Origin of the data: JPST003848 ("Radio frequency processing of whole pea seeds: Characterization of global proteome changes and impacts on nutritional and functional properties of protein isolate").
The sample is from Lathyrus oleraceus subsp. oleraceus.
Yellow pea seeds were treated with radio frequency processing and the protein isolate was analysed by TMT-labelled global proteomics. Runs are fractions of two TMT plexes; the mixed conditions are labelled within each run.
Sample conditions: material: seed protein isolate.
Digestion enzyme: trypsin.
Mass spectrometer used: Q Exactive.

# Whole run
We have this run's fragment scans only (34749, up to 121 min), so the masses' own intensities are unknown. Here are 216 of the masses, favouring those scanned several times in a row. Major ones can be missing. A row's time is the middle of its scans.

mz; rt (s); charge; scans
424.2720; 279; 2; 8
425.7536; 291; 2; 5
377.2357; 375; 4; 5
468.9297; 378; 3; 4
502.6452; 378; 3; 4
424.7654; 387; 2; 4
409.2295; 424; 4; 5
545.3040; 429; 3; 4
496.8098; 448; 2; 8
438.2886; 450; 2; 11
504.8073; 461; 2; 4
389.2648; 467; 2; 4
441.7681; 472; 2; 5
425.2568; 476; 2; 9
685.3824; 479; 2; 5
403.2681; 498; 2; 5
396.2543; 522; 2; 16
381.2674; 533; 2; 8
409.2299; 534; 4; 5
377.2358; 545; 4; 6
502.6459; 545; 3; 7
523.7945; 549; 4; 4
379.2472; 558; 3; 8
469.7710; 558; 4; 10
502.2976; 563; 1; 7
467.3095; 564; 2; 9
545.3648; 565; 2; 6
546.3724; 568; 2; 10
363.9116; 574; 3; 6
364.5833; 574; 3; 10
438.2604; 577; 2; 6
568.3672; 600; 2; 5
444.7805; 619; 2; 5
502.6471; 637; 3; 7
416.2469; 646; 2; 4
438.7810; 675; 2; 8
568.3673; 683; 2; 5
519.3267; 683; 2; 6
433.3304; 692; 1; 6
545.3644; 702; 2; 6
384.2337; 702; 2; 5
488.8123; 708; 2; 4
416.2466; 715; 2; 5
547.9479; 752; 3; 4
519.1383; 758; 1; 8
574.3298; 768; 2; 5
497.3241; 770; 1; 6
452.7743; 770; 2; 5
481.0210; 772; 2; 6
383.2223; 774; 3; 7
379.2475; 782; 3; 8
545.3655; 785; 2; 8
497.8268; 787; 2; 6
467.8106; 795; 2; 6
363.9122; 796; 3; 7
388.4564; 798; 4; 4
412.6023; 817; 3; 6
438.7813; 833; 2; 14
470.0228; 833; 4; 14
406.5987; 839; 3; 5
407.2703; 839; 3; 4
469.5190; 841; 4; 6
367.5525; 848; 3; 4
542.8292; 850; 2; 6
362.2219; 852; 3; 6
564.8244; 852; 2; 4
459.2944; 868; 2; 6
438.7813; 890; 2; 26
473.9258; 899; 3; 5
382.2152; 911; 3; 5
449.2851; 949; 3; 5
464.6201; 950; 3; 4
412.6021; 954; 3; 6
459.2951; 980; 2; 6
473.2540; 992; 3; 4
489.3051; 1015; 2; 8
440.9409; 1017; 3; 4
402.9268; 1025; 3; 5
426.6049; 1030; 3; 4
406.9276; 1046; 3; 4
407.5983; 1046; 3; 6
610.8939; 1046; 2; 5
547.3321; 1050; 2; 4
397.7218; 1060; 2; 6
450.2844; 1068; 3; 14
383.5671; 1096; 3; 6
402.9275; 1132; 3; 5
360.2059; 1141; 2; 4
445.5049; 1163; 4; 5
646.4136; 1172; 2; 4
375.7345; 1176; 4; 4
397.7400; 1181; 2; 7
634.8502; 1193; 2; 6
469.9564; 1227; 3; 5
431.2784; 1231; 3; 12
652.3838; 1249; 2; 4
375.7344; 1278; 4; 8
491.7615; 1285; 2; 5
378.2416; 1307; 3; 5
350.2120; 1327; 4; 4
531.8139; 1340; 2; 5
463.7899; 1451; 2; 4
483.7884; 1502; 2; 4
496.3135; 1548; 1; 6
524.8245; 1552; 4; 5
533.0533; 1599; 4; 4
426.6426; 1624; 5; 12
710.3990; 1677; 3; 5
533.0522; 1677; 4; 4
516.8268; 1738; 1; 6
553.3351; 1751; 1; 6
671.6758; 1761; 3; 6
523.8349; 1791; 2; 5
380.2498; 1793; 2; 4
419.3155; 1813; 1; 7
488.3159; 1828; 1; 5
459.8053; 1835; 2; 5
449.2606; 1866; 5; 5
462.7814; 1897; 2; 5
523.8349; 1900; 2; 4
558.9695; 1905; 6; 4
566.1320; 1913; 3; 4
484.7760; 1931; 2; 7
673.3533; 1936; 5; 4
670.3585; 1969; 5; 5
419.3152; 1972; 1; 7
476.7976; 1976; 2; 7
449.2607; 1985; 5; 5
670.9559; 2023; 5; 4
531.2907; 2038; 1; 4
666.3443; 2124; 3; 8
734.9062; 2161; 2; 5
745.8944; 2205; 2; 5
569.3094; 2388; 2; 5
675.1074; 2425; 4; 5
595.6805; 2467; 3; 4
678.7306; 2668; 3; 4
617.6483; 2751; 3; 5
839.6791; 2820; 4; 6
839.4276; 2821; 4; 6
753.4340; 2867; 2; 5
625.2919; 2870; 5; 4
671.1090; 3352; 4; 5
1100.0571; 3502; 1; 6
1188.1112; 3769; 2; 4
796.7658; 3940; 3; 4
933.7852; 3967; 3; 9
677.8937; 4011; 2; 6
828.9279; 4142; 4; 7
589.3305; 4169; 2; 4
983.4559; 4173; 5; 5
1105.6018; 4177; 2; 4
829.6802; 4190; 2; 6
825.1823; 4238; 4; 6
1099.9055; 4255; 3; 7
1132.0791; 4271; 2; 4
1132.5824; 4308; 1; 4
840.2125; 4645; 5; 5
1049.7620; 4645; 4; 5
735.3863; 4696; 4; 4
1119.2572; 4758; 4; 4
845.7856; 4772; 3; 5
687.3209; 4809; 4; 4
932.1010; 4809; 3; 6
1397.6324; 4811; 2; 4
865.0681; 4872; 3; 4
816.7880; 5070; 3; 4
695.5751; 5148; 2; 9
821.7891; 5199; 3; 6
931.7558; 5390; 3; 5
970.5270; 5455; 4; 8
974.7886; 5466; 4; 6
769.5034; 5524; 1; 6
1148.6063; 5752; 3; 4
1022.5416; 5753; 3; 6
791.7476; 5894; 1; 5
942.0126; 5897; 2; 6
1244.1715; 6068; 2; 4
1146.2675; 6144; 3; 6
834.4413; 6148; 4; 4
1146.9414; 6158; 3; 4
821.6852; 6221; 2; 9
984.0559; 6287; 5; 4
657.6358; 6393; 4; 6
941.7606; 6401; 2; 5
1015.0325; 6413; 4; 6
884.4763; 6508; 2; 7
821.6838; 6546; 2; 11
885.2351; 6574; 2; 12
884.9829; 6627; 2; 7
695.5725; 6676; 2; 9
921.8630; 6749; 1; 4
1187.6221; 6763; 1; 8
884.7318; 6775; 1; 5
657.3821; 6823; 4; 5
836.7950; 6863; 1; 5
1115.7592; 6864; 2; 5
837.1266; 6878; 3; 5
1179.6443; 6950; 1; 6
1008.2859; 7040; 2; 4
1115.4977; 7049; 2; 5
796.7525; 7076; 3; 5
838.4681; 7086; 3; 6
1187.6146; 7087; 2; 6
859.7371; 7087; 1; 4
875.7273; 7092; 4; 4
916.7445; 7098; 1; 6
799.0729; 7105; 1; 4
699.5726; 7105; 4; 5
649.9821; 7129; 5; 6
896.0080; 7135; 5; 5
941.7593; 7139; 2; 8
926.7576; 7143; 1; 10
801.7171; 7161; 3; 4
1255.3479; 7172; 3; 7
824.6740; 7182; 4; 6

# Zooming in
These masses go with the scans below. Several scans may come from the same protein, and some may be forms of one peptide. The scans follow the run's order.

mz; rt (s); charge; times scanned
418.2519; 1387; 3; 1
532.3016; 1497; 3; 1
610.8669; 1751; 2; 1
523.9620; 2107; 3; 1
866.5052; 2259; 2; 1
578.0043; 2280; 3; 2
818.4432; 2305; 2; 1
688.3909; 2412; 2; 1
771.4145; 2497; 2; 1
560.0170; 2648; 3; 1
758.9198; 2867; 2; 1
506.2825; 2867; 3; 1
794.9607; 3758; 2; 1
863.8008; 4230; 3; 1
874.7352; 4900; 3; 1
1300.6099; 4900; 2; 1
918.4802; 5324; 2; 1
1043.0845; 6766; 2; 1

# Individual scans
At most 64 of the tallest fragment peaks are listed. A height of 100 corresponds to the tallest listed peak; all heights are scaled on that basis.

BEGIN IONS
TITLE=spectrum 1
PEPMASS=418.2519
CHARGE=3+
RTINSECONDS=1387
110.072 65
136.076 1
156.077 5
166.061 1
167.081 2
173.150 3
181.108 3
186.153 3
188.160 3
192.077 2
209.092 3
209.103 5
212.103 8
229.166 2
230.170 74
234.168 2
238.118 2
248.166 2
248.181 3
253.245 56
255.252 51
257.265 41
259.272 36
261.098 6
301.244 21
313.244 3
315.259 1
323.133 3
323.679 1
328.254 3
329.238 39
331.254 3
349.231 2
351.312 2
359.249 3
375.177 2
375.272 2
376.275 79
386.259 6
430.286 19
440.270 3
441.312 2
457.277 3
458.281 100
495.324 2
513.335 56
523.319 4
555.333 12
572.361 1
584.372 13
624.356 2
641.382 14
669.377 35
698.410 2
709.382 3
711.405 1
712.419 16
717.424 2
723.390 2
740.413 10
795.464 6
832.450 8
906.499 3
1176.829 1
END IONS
Candidate peptides:
#1 [+229.1629]-VEPNAHK[+229.1629]	99%
Peak labels: 376.275 y1; 513.335 y2; 584.372 y3; 698.410 y4; 795.464 y5; 329.238 b1; 458.281 b2; 555.333 b3; 669.377 b4; 740.413 b5; 359.249 y1-NH3; 495.324 y2-H2O; 906.499 y6-H2O; 440.270 b2-H2O; 723.390 b5-NH3; 301.244 a1; 430.286 a2; 641.382 a4; 712.419 a5; 181.108 internal AH-CO; 209.103 internal AH; 212.103 internal PN; 110.072 immonium H; 230.170 intact tag

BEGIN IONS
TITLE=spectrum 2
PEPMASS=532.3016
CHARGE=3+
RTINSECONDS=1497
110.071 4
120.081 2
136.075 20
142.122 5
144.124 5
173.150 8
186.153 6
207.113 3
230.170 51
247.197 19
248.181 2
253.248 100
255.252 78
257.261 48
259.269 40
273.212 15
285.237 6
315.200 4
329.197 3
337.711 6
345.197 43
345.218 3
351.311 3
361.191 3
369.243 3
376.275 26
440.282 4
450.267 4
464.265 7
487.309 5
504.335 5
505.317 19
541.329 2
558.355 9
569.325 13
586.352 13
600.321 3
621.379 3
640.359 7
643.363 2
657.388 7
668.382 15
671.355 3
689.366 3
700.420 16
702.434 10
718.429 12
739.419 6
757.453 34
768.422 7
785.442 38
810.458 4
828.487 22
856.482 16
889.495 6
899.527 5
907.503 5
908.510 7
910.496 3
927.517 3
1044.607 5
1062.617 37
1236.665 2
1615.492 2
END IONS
Candidate peptides:
#1 [+229.1629]-RAEAQAAYEK[+229.1629]	99%
Peak labels: 376.275 y1; 505.317 y2; 668.382 y3; 739.419 y4; 810.458 y5; 586.352 b3; 657.388 b4; 329.197 b4²⁺; 785.442 b5; 856.482 b6; 927.517 b7; 464.265 b7²⁺; 487.309 y2-H2O; 440.282 b2-NH3; 569.325 b3-NH3; 640.359 b4-NH3; 768.422 b5-NH3; 910.496 b7-NH3; 558.355 a3; 757.453 a5; 828.487 a6; 899.527 a7; 136.075 immonium Y; 230.170 intact tag

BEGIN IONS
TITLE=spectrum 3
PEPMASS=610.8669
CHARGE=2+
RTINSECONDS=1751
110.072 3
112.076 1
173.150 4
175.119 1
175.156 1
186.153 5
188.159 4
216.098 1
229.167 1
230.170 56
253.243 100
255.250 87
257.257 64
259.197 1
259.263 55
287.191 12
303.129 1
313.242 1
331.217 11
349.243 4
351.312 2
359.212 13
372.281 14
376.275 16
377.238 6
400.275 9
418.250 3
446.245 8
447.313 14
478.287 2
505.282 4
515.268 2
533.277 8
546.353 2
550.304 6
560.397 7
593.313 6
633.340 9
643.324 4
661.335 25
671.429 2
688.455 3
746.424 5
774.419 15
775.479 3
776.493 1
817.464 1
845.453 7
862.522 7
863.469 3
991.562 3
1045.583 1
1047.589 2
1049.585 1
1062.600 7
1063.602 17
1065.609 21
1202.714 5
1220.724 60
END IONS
Candidate peptides:
#1 [+229.1629]-ESSQLAK[+229.1629]	99%
Peak labels: 376.275 y1; 447.313 y2; 560.397 y3; 688.455 y4; 862.522 y6; 359.212 b1; 446.245 b2; 533.277 b3; 661.335 b4; 774.419 b5; 845.453 b6; 671.429 y4-NH3; 515.268 b3-H2O; 643.324 b4-H2O; 331.217 a1; 418.250 a2; 505.282 a3; 633.340 a4; 746.424 a5; 817.464 a6; 1220.724 precursor; 303.129 internal SSQ; 230.170 intact tag

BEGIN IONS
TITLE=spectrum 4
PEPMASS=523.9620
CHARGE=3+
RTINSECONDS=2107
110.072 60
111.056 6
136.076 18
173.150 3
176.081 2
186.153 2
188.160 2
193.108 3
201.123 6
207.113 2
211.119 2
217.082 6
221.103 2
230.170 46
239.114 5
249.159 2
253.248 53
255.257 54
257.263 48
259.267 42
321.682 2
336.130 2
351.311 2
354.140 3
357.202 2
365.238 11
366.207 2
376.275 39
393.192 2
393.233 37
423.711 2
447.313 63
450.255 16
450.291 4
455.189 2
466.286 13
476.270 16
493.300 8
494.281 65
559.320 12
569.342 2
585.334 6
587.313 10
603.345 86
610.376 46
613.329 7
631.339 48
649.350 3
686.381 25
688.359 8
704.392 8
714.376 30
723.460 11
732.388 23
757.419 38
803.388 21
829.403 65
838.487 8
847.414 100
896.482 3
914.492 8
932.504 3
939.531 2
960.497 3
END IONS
Candidate peptides:
#1 [+229.1629]-YTHTDIYAK[+229.1629]	99%
Peak labels: 376.275 y1; 447.313 y2; 610.376 y3; 723.460 y4; 838.487 y5; 939.531 y6; 393.233 b1; 494.281 b2; 631.339 b3; 732.388 b4; 847.414 b5; 960.497 b6; 476.270 b2-H2O; 613.329 b3-H2O; 714.376 b4-H2O; 829.403 b5-H2O; 365.238 a1; 466.286 a2; 603.345 a3; 704.392 a4; 932.504 a6; 211.119 internal TH-CO; 217.082 internal TD; 221.103 internal TH-H2O; 239.114 internal TH; 336.130 internal HTD-H2O; 354.140 internal HTD; 455.189 internal THTD; 110.072 immonium H; 136.076 immonium Y; 230.170 intact tag

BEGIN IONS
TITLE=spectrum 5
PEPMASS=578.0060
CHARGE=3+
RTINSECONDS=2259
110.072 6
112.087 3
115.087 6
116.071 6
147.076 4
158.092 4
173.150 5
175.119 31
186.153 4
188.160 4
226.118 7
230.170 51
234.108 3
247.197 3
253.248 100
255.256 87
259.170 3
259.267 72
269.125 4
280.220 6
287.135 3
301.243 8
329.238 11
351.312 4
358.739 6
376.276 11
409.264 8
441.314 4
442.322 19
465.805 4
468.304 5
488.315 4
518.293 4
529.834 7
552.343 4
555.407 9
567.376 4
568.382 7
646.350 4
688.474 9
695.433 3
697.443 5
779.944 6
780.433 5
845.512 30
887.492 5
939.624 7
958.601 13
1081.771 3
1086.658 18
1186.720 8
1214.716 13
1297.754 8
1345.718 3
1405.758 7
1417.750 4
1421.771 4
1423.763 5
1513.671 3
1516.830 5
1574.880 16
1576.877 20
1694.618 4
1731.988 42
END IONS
Candidate peptides:
#1 [+229.1629]-K[+229.1629]EELQQTIER	99%
Peak labels: 175.119 y1; 518.293 y4; 646.350 y5; 887.492 y7; 358.739 b2²⁺; 845.512 b3; 958.601 b4; 1086.658 b5; 1214.716 b6; 158.092 y1-NH3; 287.135 y2-NH3; 1297.754 b7-H2O; 688.474 a2; 1186.720 a6; 112.087 immonium R-NH3; 230.170 intact tag

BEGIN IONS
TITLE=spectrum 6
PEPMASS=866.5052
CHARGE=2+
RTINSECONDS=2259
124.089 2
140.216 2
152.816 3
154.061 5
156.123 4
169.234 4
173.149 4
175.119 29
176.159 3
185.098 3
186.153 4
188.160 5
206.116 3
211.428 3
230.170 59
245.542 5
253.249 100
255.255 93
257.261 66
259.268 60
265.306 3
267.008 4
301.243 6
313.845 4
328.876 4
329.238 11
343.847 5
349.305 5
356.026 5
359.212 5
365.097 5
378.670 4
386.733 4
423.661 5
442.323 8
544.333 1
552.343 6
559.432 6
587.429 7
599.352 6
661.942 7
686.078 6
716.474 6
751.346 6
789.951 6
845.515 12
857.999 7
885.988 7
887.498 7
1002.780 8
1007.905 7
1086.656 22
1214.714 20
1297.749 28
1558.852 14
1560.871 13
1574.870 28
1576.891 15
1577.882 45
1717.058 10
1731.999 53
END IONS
Same neutral mass as scan 5, at another charge and at about the same time. Recurring here: scan 5's b3, b5, b6, y1 and y7.
Candidate peptides:
#1 [+229.1629]-K[+229.1629]EELQQTIER	98%
Peak labels: 175.119 y1; 887.498 y7; 587.429 b1; 716.474 b2; 845.515 b3; 1086.656 b5; 1214.714 b6; 599.352 b6-NH3²⁺; 1297.749 b7-H2O; 559.432 a1; 857.999 precursor-NH3²⁺; 1731.999 precursor; 230.170 intact tag

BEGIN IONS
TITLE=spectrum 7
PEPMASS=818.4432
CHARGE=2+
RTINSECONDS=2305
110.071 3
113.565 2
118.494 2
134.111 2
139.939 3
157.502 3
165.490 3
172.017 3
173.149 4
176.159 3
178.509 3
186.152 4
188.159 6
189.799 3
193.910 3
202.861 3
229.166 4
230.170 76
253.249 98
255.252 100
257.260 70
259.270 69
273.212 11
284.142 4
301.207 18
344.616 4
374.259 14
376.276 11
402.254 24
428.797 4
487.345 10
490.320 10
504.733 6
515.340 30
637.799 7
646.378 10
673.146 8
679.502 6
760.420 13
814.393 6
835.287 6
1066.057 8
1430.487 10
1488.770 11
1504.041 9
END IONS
Candidate peptides:
#1 [+229.1629]-ATLMNEQENK[+229.1629]	99%
Peak labels: 376.276 y1; 490.320 y2; 301.207 b1; 402.254 b2; 515.340 b3; 646.378 b4; 760.420 b5; 273.212 a1; 374.259 a2; 487.345 a3; 230.170 intact tag

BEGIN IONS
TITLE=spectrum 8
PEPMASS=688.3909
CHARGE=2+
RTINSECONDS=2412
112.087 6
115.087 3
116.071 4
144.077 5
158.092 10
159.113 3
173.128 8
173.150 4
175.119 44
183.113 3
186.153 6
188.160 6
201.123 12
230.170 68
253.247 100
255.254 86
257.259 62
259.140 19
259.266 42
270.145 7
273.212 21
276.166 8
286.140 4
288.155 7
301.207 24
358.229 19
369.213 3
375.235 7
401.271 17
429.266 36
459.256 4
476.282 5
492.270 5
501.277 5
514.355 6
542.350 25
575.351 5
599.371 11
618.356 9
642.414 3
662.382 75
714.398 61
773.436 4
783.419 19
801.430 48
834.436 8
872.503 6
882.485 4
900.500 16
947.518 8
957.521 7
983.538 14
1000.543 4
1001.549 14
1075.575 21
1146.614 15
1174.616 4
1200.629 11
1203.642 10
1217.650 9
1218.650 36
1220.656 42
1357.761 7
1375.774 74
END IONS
Candidate peptides:
#1 [+229.1629]-AGALGDSVTVTR	99%
Peak labels: 175.119 y1; 276.166 y2; 375.235 y3; 476.282 y4; 575.351 y5; 662.382 y6; 834.436 y8; 947.518 y9; 1075.575 y11; 301.207 b1; 358.229 b2; 429.266 b3; 542.350 b4; 599.371 b5; 714.398 b6; 801.430 b7; 900.500 b8; 1001.549 b9; 158.092 y1-NH3; 259.140 y2-NH3; 459.256 y4-NH3; 1000.543 y10-H2O; 783.419 b7-H2O; 882.485 b8-H2O; 983.538 b9-H2O; 273.212 a1; 401.271 a3; 514.355 a4; 773.436 a7; 872.503 a8; 1375.774 precursor; 173.128 internal VT-CO; 183.113 internal VT-H2O; 201.123 internal VT; 270.145 internal SVT-H2O; 286.140 internal LGD; 288.155 internal SVT; 112.087 immonium R-NH3; 230.170 intact tag

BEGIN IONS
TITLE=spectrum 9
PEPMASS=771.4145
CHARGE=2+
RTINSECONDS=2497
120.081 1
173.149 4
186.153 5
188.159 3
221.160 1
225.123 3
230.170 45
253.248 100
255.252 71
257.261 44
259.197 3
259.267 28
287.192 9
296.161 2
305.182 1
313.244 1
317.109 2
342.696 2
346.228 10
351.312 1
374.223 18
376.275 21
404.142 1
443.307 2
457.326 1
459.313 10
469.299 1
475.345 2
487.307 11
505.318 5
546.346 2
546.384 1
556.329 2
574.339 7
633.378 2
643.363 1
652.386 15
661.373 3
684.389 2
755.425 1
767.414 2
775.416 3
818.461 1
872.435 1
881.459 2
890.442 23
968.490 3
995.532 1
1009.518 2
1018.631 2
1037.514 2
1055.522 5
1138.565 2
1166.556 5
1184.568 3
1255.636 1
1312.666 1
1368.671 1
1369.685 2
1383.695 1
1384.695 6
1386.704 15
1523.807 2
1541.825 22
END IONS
Candidate peptides:
#1 [+229.1629]-GSISSNDFEK[+229.1629]	99%
Peak labels: 376.275 y1; 505.318 y2; 652.386 y3; 767.414 y4; 881.459 y5; 968.490 y6; 1055.522 y7; 1255.636 y9; 287.192 b1; 374.223 b2; 487.307 b3; 574.339 b4; 661.373 b5; 775.416 b6; 890.442 b7; 1037.514 b8; 1166.556 b9; 469.299 b3-H2O; 556.329 b4-H2O; 643.363 b5-H2O; 872.435 b7-H2O; 259.197 a1; 346.228 a2; 459.313 a3; 546.346 a4; 633.378 a5; 1009.518 a8; 1138.565 a9; 1541.825 precursor; 317.109 internal SND; 404.142 internal SSND; 120.081 immonium F; 230.170 intact tag

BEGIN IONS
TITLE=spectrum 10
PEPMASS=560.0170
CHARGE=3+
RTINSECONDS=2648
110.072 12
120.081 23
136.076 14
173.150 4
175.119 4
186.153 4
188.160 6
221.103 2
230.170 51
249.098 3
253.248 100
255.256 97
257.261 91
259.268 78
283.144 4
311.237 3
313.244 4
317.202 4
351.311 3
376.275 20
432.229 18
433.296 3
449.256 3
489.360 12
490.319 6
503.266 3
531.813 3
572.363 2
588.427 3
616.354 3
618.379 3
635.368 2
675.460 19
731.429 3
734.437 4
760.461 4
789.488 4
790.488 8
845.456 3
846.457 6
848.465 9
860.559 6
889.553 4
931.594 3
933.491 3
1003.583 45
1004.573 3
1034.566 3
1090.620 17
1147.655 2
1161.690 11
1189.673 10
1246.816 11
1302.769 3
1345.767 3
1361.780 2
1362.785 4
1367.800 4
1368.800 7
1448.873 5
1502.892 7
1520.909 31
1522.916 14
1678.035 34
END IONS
Candidate peptides:
#1 [+229.1629]-SDK[+229.1629]VDSVLK[+229.1629]	99%
Peak labels: 376.275 y1; 489.360 y2; 588.427 y3; 675.460 y4; 790.488 y5; 889.553 y6; 1246.816 y7; 317.202 b1; 432.229 b2; 789.488 b3; 1003.583 b5; 1090.620 b6; 1189.673 b7; 1302.769 b8; 1161.690 a7; 1678.035 precursor; 572.363 internal DK[+229.1629]V; 230.170 intact tag

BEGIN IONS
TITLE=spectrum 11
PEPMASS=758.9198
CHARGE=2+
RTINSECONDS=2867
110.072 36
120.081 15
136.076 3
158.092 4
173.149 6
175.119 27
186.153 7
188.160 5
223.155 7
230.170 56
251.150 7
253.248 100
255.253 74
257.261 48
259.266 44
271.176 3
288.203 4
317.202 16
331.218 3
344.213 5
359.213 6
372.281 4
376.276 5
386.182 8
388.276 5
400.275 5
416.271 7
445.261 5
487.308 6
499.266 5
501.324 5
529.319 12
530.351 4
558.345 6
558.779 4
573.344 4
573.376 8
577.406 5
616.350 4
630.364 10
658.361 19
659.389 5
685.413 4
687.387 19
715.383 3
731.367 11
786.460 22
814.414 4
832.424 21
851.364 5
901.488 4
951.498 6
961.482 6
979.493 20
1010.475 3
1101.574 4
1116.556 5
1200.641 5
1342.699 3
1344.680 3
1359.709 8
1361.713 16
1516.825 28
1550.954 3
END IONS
Candidate peptides:
#1 [+229.1629]-SVAEDTFHIIR	99%
Peak labels: 175.119 y1; 288.203 y2; 685.413 y5; 786.460 y6; 901.488 y7; 1101.574 y9; 1200.641 y10; 317.202 b1; 416.271 b2; 487.308 b3; 616.350 b4; 832.424 b6; 979.493 b7; 1116.556 b8; 558.779 b8²⁺; 158.092 y1-NH3; 271.176 y2-NH3; 814.414 b6-H2O; 961.482 b7-H2O; 388.276 a2; 951.498 a7; 1516.825 precursor; 386.182 internal TFH; 499.266 internal TFHI; 110.072 immonium H; 120.081 immonium F; 230.170 intact tag

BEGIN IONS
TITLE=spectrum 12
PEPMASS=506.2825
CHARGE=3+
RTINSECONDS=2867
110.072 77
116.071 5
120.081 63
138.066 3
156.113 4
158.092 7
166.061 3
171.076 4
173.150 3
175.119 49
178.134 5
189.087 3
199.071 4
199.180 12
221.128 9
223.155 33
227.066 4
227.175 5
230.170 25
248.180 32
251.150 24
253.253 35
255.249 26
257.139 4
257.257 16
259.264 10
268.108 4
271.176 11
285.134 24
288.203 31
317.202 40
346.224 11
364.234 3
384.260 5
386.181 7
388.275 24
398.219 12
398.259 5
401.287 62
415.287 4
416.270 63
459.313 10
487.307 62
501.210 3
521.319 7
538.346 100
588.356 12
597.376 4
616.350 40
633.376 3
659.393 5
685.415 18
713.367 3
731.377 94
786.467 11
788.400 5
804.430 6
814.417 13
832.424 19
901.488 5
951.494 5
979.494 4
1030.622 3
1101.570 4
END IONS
The same neutral mass as scan 11, at another charge and at about the same time. Shared peaks include scan 11's b6, b7, y1, y2, y5, y6, y7 and y9.
Candidate peptides:
#1 [+229.1629]-SVAEDTFHIIR	99%
Peak labels: 175.119 y1; 288.203 y2; 401.287 y3; 538.346 y4; 685.415 y5; 786.467 y6; 901.488 y7; 1101.570 y9; 317.202 b1; 416.270 b2; 487.307 b3; 616.350 b4; 731.377 b5; 832.424 b6; 979.494 b7; 158.092 y1-NH3; 271.176 y2-NH3; 384.260 y3-NH3; 521.319 y4-NH3; 398.259 b2-H2O; 713.367 b5-H2O; 814.417 b6-H2O; 388.275 a2; 459.313 a3; 588.356 a4; 804.430 a6; 951.494 a7; 199.180 internal II-CO; 223.155 internal HI-CO; 227.175 internal II; 251.150 internal HI; 257.139 internal FH-CO; 285.134 internal FH; 364.234 internal HII; 386.181 internal TFH; 398.219 internal FHI; 501.210 internal DTFH; 110.072 immonium H; 120.081 immonium F; 230.170 intact tag

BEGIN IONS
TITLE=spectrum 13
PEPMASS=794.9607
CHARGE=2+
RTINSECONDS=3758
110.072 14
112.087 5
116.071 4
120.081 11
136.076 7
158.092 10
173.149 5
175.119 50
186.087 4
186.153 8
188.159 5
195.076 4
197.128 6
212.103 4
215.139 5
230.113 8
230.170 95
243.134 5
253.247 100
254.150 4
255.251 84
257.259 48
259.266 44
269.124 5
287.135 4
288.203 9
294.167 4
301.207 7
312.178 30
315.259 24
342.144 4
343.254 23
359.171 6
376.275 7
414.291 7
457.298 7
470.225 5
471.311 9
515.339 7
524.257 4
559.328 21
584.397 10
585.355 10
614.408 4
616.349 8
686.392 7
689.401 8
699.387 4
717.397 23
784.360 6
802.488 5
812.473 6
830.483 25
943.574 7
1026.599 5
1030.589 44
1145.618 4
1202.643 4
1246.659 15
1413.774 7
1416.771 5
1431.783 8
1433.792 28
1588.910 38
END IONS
Candidate peptides:
#1 [+229.1629]-ITDGTLLTQIER	99%
Peak labels: 175.119 y1; 1030.589 y9; 1145.618 y10; 1246.659 y11; 343.254 b1; 559.328 b3; 616.349 b4; 717.397 b5; 830.483 b6; 943.574 b7; 158.092 y1-NH3; 287.135 y2-NH3; 699.387 b5-H2O; 812.473 b6-H2O; 1026.599 b8-H2O; 315.259 a1; 689.401 a5; 802.488 a6; 1588.910 precursor; 112.087 immonium R-NH3; 230.170 intact tag

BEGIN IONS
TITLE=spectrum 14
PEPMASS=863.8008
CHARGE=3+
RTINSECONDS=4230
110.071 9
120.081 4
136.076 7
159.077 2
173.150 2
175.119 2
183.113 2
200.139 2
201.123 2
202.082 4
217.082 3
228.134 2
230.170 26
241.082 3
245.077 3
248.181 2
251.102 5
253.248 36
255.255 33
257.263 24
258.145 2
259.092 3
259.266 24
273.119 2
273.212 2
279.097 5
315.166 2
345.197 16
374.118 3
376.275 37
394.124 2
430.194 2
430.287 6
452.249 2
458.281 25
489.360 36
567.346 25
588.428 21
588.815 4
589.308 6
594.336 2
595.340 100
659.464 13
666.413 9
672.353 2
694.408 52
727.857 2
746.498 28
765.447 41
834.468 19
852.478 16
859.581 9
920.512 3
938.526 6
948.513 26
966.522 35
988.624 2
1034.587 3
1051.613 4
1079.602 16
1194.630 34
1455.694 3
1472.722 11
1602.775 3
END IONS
Candidate peptides:
#1 [+229.1629]-DLHVASNIDYDEEISAVLK[+229.1629]	99%
Peak labels: 376.275 y1; 489.360 y2; 588.428 y3; 659.464 y4; 746.498 y5; 859.581 y6; 988.624 y7; 345.197 b1; 458.281 b2; 595.340 b3; 694.408 b4; 765.447 b5; 852.478 b6; 966.522 b7; 1079.602 b8; 1194.630 b9; 1472.722 b11; 834.468 b6-H2O; 948.513 b7-H2O; 588.815 b9-H2O²⁺; 589.308 b9-NH3²⁺; 1455.694 b11-NH3; 727.857 b11-H2O²⁺; 567.346 a3; 666.413 a4; 938.526 a7; 1051.613 a8; 159.077 internal AS; 183.113 internal IS-H2O; 200.139 internal NI-CO; 201.123 internal IS; 202.082 internal SN; 217.082 internal DE-CO; 228.134 internal NI; 241.082 internal EE-H2O; 245.077 internal DE; 251.102 internal DY-CO; 258.145 internal VAS; 259.092 internal EE; 273.119 internal ASN; 279.097 internal DY; 315.166 internal SNI; 374.118 internal DEE; 394.124 internal DYD; 430.194 internal SNID; 110.071 immonium H; 136.076 immonium Y; 230.170 intact tag

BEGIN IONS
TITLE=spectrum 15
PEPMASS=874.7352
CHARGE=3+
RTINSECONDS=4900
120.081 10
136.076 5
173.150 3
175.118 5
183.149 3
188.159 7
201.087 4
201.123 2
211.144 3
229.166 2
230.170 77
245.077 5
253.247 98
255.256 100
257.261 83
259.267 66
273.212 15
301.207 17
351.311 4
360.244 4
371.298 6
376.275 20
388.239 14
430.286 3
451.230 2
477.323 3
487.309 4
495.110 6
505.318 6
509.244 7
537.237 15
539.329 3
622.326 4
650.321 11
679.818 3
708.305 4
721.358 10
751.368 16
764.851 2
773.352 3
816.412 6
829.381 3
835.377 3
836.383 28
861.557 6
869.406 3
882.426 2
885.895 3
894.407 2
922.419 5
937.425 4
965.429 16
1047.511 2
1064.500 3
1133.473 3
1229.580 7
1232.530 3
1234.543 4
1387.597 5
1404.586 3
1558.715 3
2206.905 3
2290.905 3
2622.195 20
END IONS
Candidate peptides:
#1 [+229.1629]-ASC[+45.9877]LADEVAEEIQNTPC[+45.9877]EK[+229.1629] with a sodium ion in place of a proton (+21.982 Da); the site is not settled	40%
Peak labels: 376.275 y1; 505.318 y2; 751.368 y4; 679.818 y9²⁺; 1558.715 y11; 301.207 b1; 388.239 b2; 537.237 b3; 650.321 b4; 721.358 b5; 836.383 b6; 965.429 b7; 1064.500 b8; 487.309 y2-H2O; 273.212 a1; 360.244 a2; 509.244 a3; 622.326 a4; 2622.195 precursor; 230.170 intact tag

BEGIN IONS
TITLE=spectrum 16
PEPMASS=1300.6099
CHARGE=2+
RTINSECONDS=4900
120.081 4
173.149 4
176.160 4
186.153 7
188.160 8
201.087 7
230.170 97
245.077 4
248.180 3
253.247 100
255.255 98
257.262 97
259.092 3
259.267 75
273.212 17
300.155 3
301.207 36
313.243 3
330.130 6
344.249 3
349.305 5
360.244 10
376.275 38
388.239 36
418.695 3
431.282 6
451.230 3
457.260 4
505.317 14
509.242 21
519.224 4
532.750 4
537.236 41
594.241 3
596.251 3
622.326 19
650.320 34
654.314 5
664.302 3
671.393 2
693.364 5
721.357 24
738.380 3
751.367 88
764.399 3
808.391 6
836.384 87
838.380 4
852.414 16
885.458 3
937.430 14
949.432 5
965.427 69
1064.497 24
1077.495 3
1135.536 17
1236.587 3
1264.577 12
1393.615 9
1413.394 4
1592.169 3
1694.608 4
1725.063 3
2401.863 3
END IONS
Candidate peptides:
#1 [+229.1629]-ASC[+45.9877]LADEVAEEIQNTPC[+45.9877]EK[+229.1629]	90%
Peak labels: 376.275 y1; 505.317 y2; 654.314 y3; 751.367 y4; 852.414 y5; 301.207 b1; 388.239 b2; 537.236 b3; 650.320 b4; 721.357 b5; 836.384 b6; 965.427 b7; 1064.497 b8; 1135.536 b9; 1264.577 b10; 1393.615 b11; 949.432 y6-NH3; 1077.495 y7-NH3; 519.224 b3-H2O; 273.212 a1; 360.244 a2; 509.242 a3; 622.326 a4; 693.364 a5; 808.391 a6; 937.430 a7; 1236.587 a10; 201.087 internal AE; 245.077 internal DE; 259.092 internal EE; 300.155 internal LAD; 330.130 internal AEE; 230.170 intact tag

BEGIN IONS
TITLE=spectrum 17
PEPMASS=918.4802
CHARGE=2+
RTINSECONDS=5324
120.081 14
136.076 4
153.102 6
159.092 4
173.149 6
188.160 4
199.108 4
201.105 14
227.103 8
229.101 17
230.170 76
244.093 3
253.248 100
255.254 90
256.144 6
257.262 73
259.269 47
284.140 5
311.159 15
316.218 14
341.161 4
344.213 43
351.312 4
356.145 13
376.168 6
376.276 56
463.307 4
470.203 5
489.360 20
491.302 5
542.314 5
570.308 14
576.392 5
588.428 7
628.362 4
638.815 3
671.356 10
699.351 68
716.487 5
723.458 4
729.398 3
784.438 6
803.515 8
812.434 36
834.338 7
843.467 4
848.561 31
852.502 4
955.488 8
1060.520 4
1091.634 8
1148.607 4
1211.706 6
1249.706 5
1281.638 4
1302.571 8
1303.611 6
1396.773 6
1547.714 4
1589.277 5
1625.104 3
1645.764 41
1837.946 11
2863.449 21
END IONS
Candidate peptides: not identified

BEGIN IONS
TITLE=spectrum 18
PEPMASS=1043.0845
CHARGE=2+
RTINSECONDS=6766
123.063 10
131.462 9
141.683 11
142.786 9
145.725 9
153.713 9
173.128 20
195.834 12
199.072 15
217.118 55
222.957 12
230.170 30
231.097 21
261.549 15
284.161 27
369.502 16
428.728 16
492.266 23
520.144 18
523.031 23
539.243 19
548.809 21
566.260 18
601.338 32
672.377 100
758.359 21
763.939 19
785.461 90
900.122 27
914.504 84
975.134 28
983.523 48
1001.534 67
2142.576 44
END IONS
Candidate peptides:
#1 [+229.1629]-LEEAIESLTEAIILNPT	85%
Peak labels: 217.118 y2; 601.338 b3; 672.377 b4; 785.461 b5; 914.504 b6; 1001.534 b7; 983.523 b7-H2O; 231.097 internal TE; 230.170 intact tag

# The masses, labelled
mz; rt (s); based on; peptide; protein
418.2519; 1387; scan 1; [+229.1629]-VEPNAHK[+229.1629]; STI1 domain-containing protein (A0A9D4XES0)
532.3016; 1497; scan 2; [+229.1629]-RAEAQAAYEK[+229.1629]; STI1 domain-containing protein (A0A9D4XES0)
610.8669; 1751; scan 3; [+229.1629]-ESSQLAK[+229.1629]; STI1 domain-containing protein (A0A9D4XES0)
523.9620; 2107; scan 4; [+229.1629]-YTHTDIYAK[+229.1629]; Uncharacterized GPI-anchored protein At5g19230-like domain-containing protein (A0A9D4XPV0)
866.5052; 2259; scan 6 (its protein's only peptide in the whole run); [+229.1629]-K[+229.1629]EELQQTIER; trxh (rests on one peptide)
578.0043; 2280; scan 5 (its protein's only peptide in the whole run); [+229.1629]-K[+229.1629]EELQQTIER; trxh (rests on one peptide)
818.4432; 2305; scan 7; [+229.1629]-ATLMNEQENK[+229.1629]; Prefoldin subunit 1 (A0A9D4XLA0)
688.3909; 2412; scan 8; [+229.1629]-AGALGDSVTVTR; 60S ribosomal protein L22B (A0A9D4XTF6)
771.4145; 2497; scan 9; [+229.1629]-GSISSNDFEK[+229.1629]; OEP16
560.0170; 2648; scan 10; [+229.1629]-SDK[+229.1629]VDSVLK[+229.1629]; Uncharacterized GPI-anchored protein At5g19230-like domain-containing protein (A0A9D4XPV0)
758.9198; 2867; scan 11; [+229.1629]-SVAEDTFHIIR; OEP16
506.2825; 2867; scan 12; [+229.1629]-SVAEDTFHIIR; OEP16
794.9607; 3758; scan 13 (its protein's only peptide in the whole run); [+229.1629]-ITDGTLLTQIER; Coatomer subunit gamma (A0A9D4WKY3) (rests on one peptide)
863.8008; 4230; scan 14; [+229.1629]-DLHVASNIDYDEEISAVLK[+229.1629]; STI1 domain-containing protein (A0A9D4XES0)
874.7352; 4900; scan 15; [+229.1629]-ASC[+45.9877]LADEVAEEIQNTPC[+45.9877]EK[+229.1629], carrying a sodium ion in place of a proton (+21.982 Da) at an undetermined site (only a guess); Uncharacterized GPI-anchored protein At5g19230-like domain-containing protein (A0A9D4XPV0), if the peptide is right
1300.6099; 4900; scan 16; [+229.1629]-ASC[+45.9877]LADEVAEEIQNTPC[+45.9877]EK[+229.1629]; Uncharacterized GPI-anchored protein At5g19230-like domain-containing protein (A0A9D4XPV0)
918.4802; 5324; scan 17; unknown; -
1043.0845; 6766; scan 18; [+229.1629]-LEEAIESLTEAIILNPT; STI1 domain-containing protein (A0A9D4XES0)

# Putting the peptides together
- Scans 1, 2, 3, 14 and 18: 5 peptides of STI1 domain-containing protein (KIW84_042089, A0A9D4XES0). These scans cover residues 112-118, 130-146, 204-222, 224-230 and 258-267 of its 441 residues.
- Scans 4, 10 and 16: 3 peptides of Uncharacterized GPI-anchored protein At5g19230-like domain-containing protein (KIW84_030485, A0A9D4XPV0). These scans cover residues 27-35, 55-73 and 128-136 of its 195 residues. Scan 15 may belong here too.
- Scans 9, 11 and 12: 2 peptides of Outer envelope pore protein 16, chloroplastic (OEP16, Q41050). These scans cover residues 44-54 and 56-65 of its 146 residues.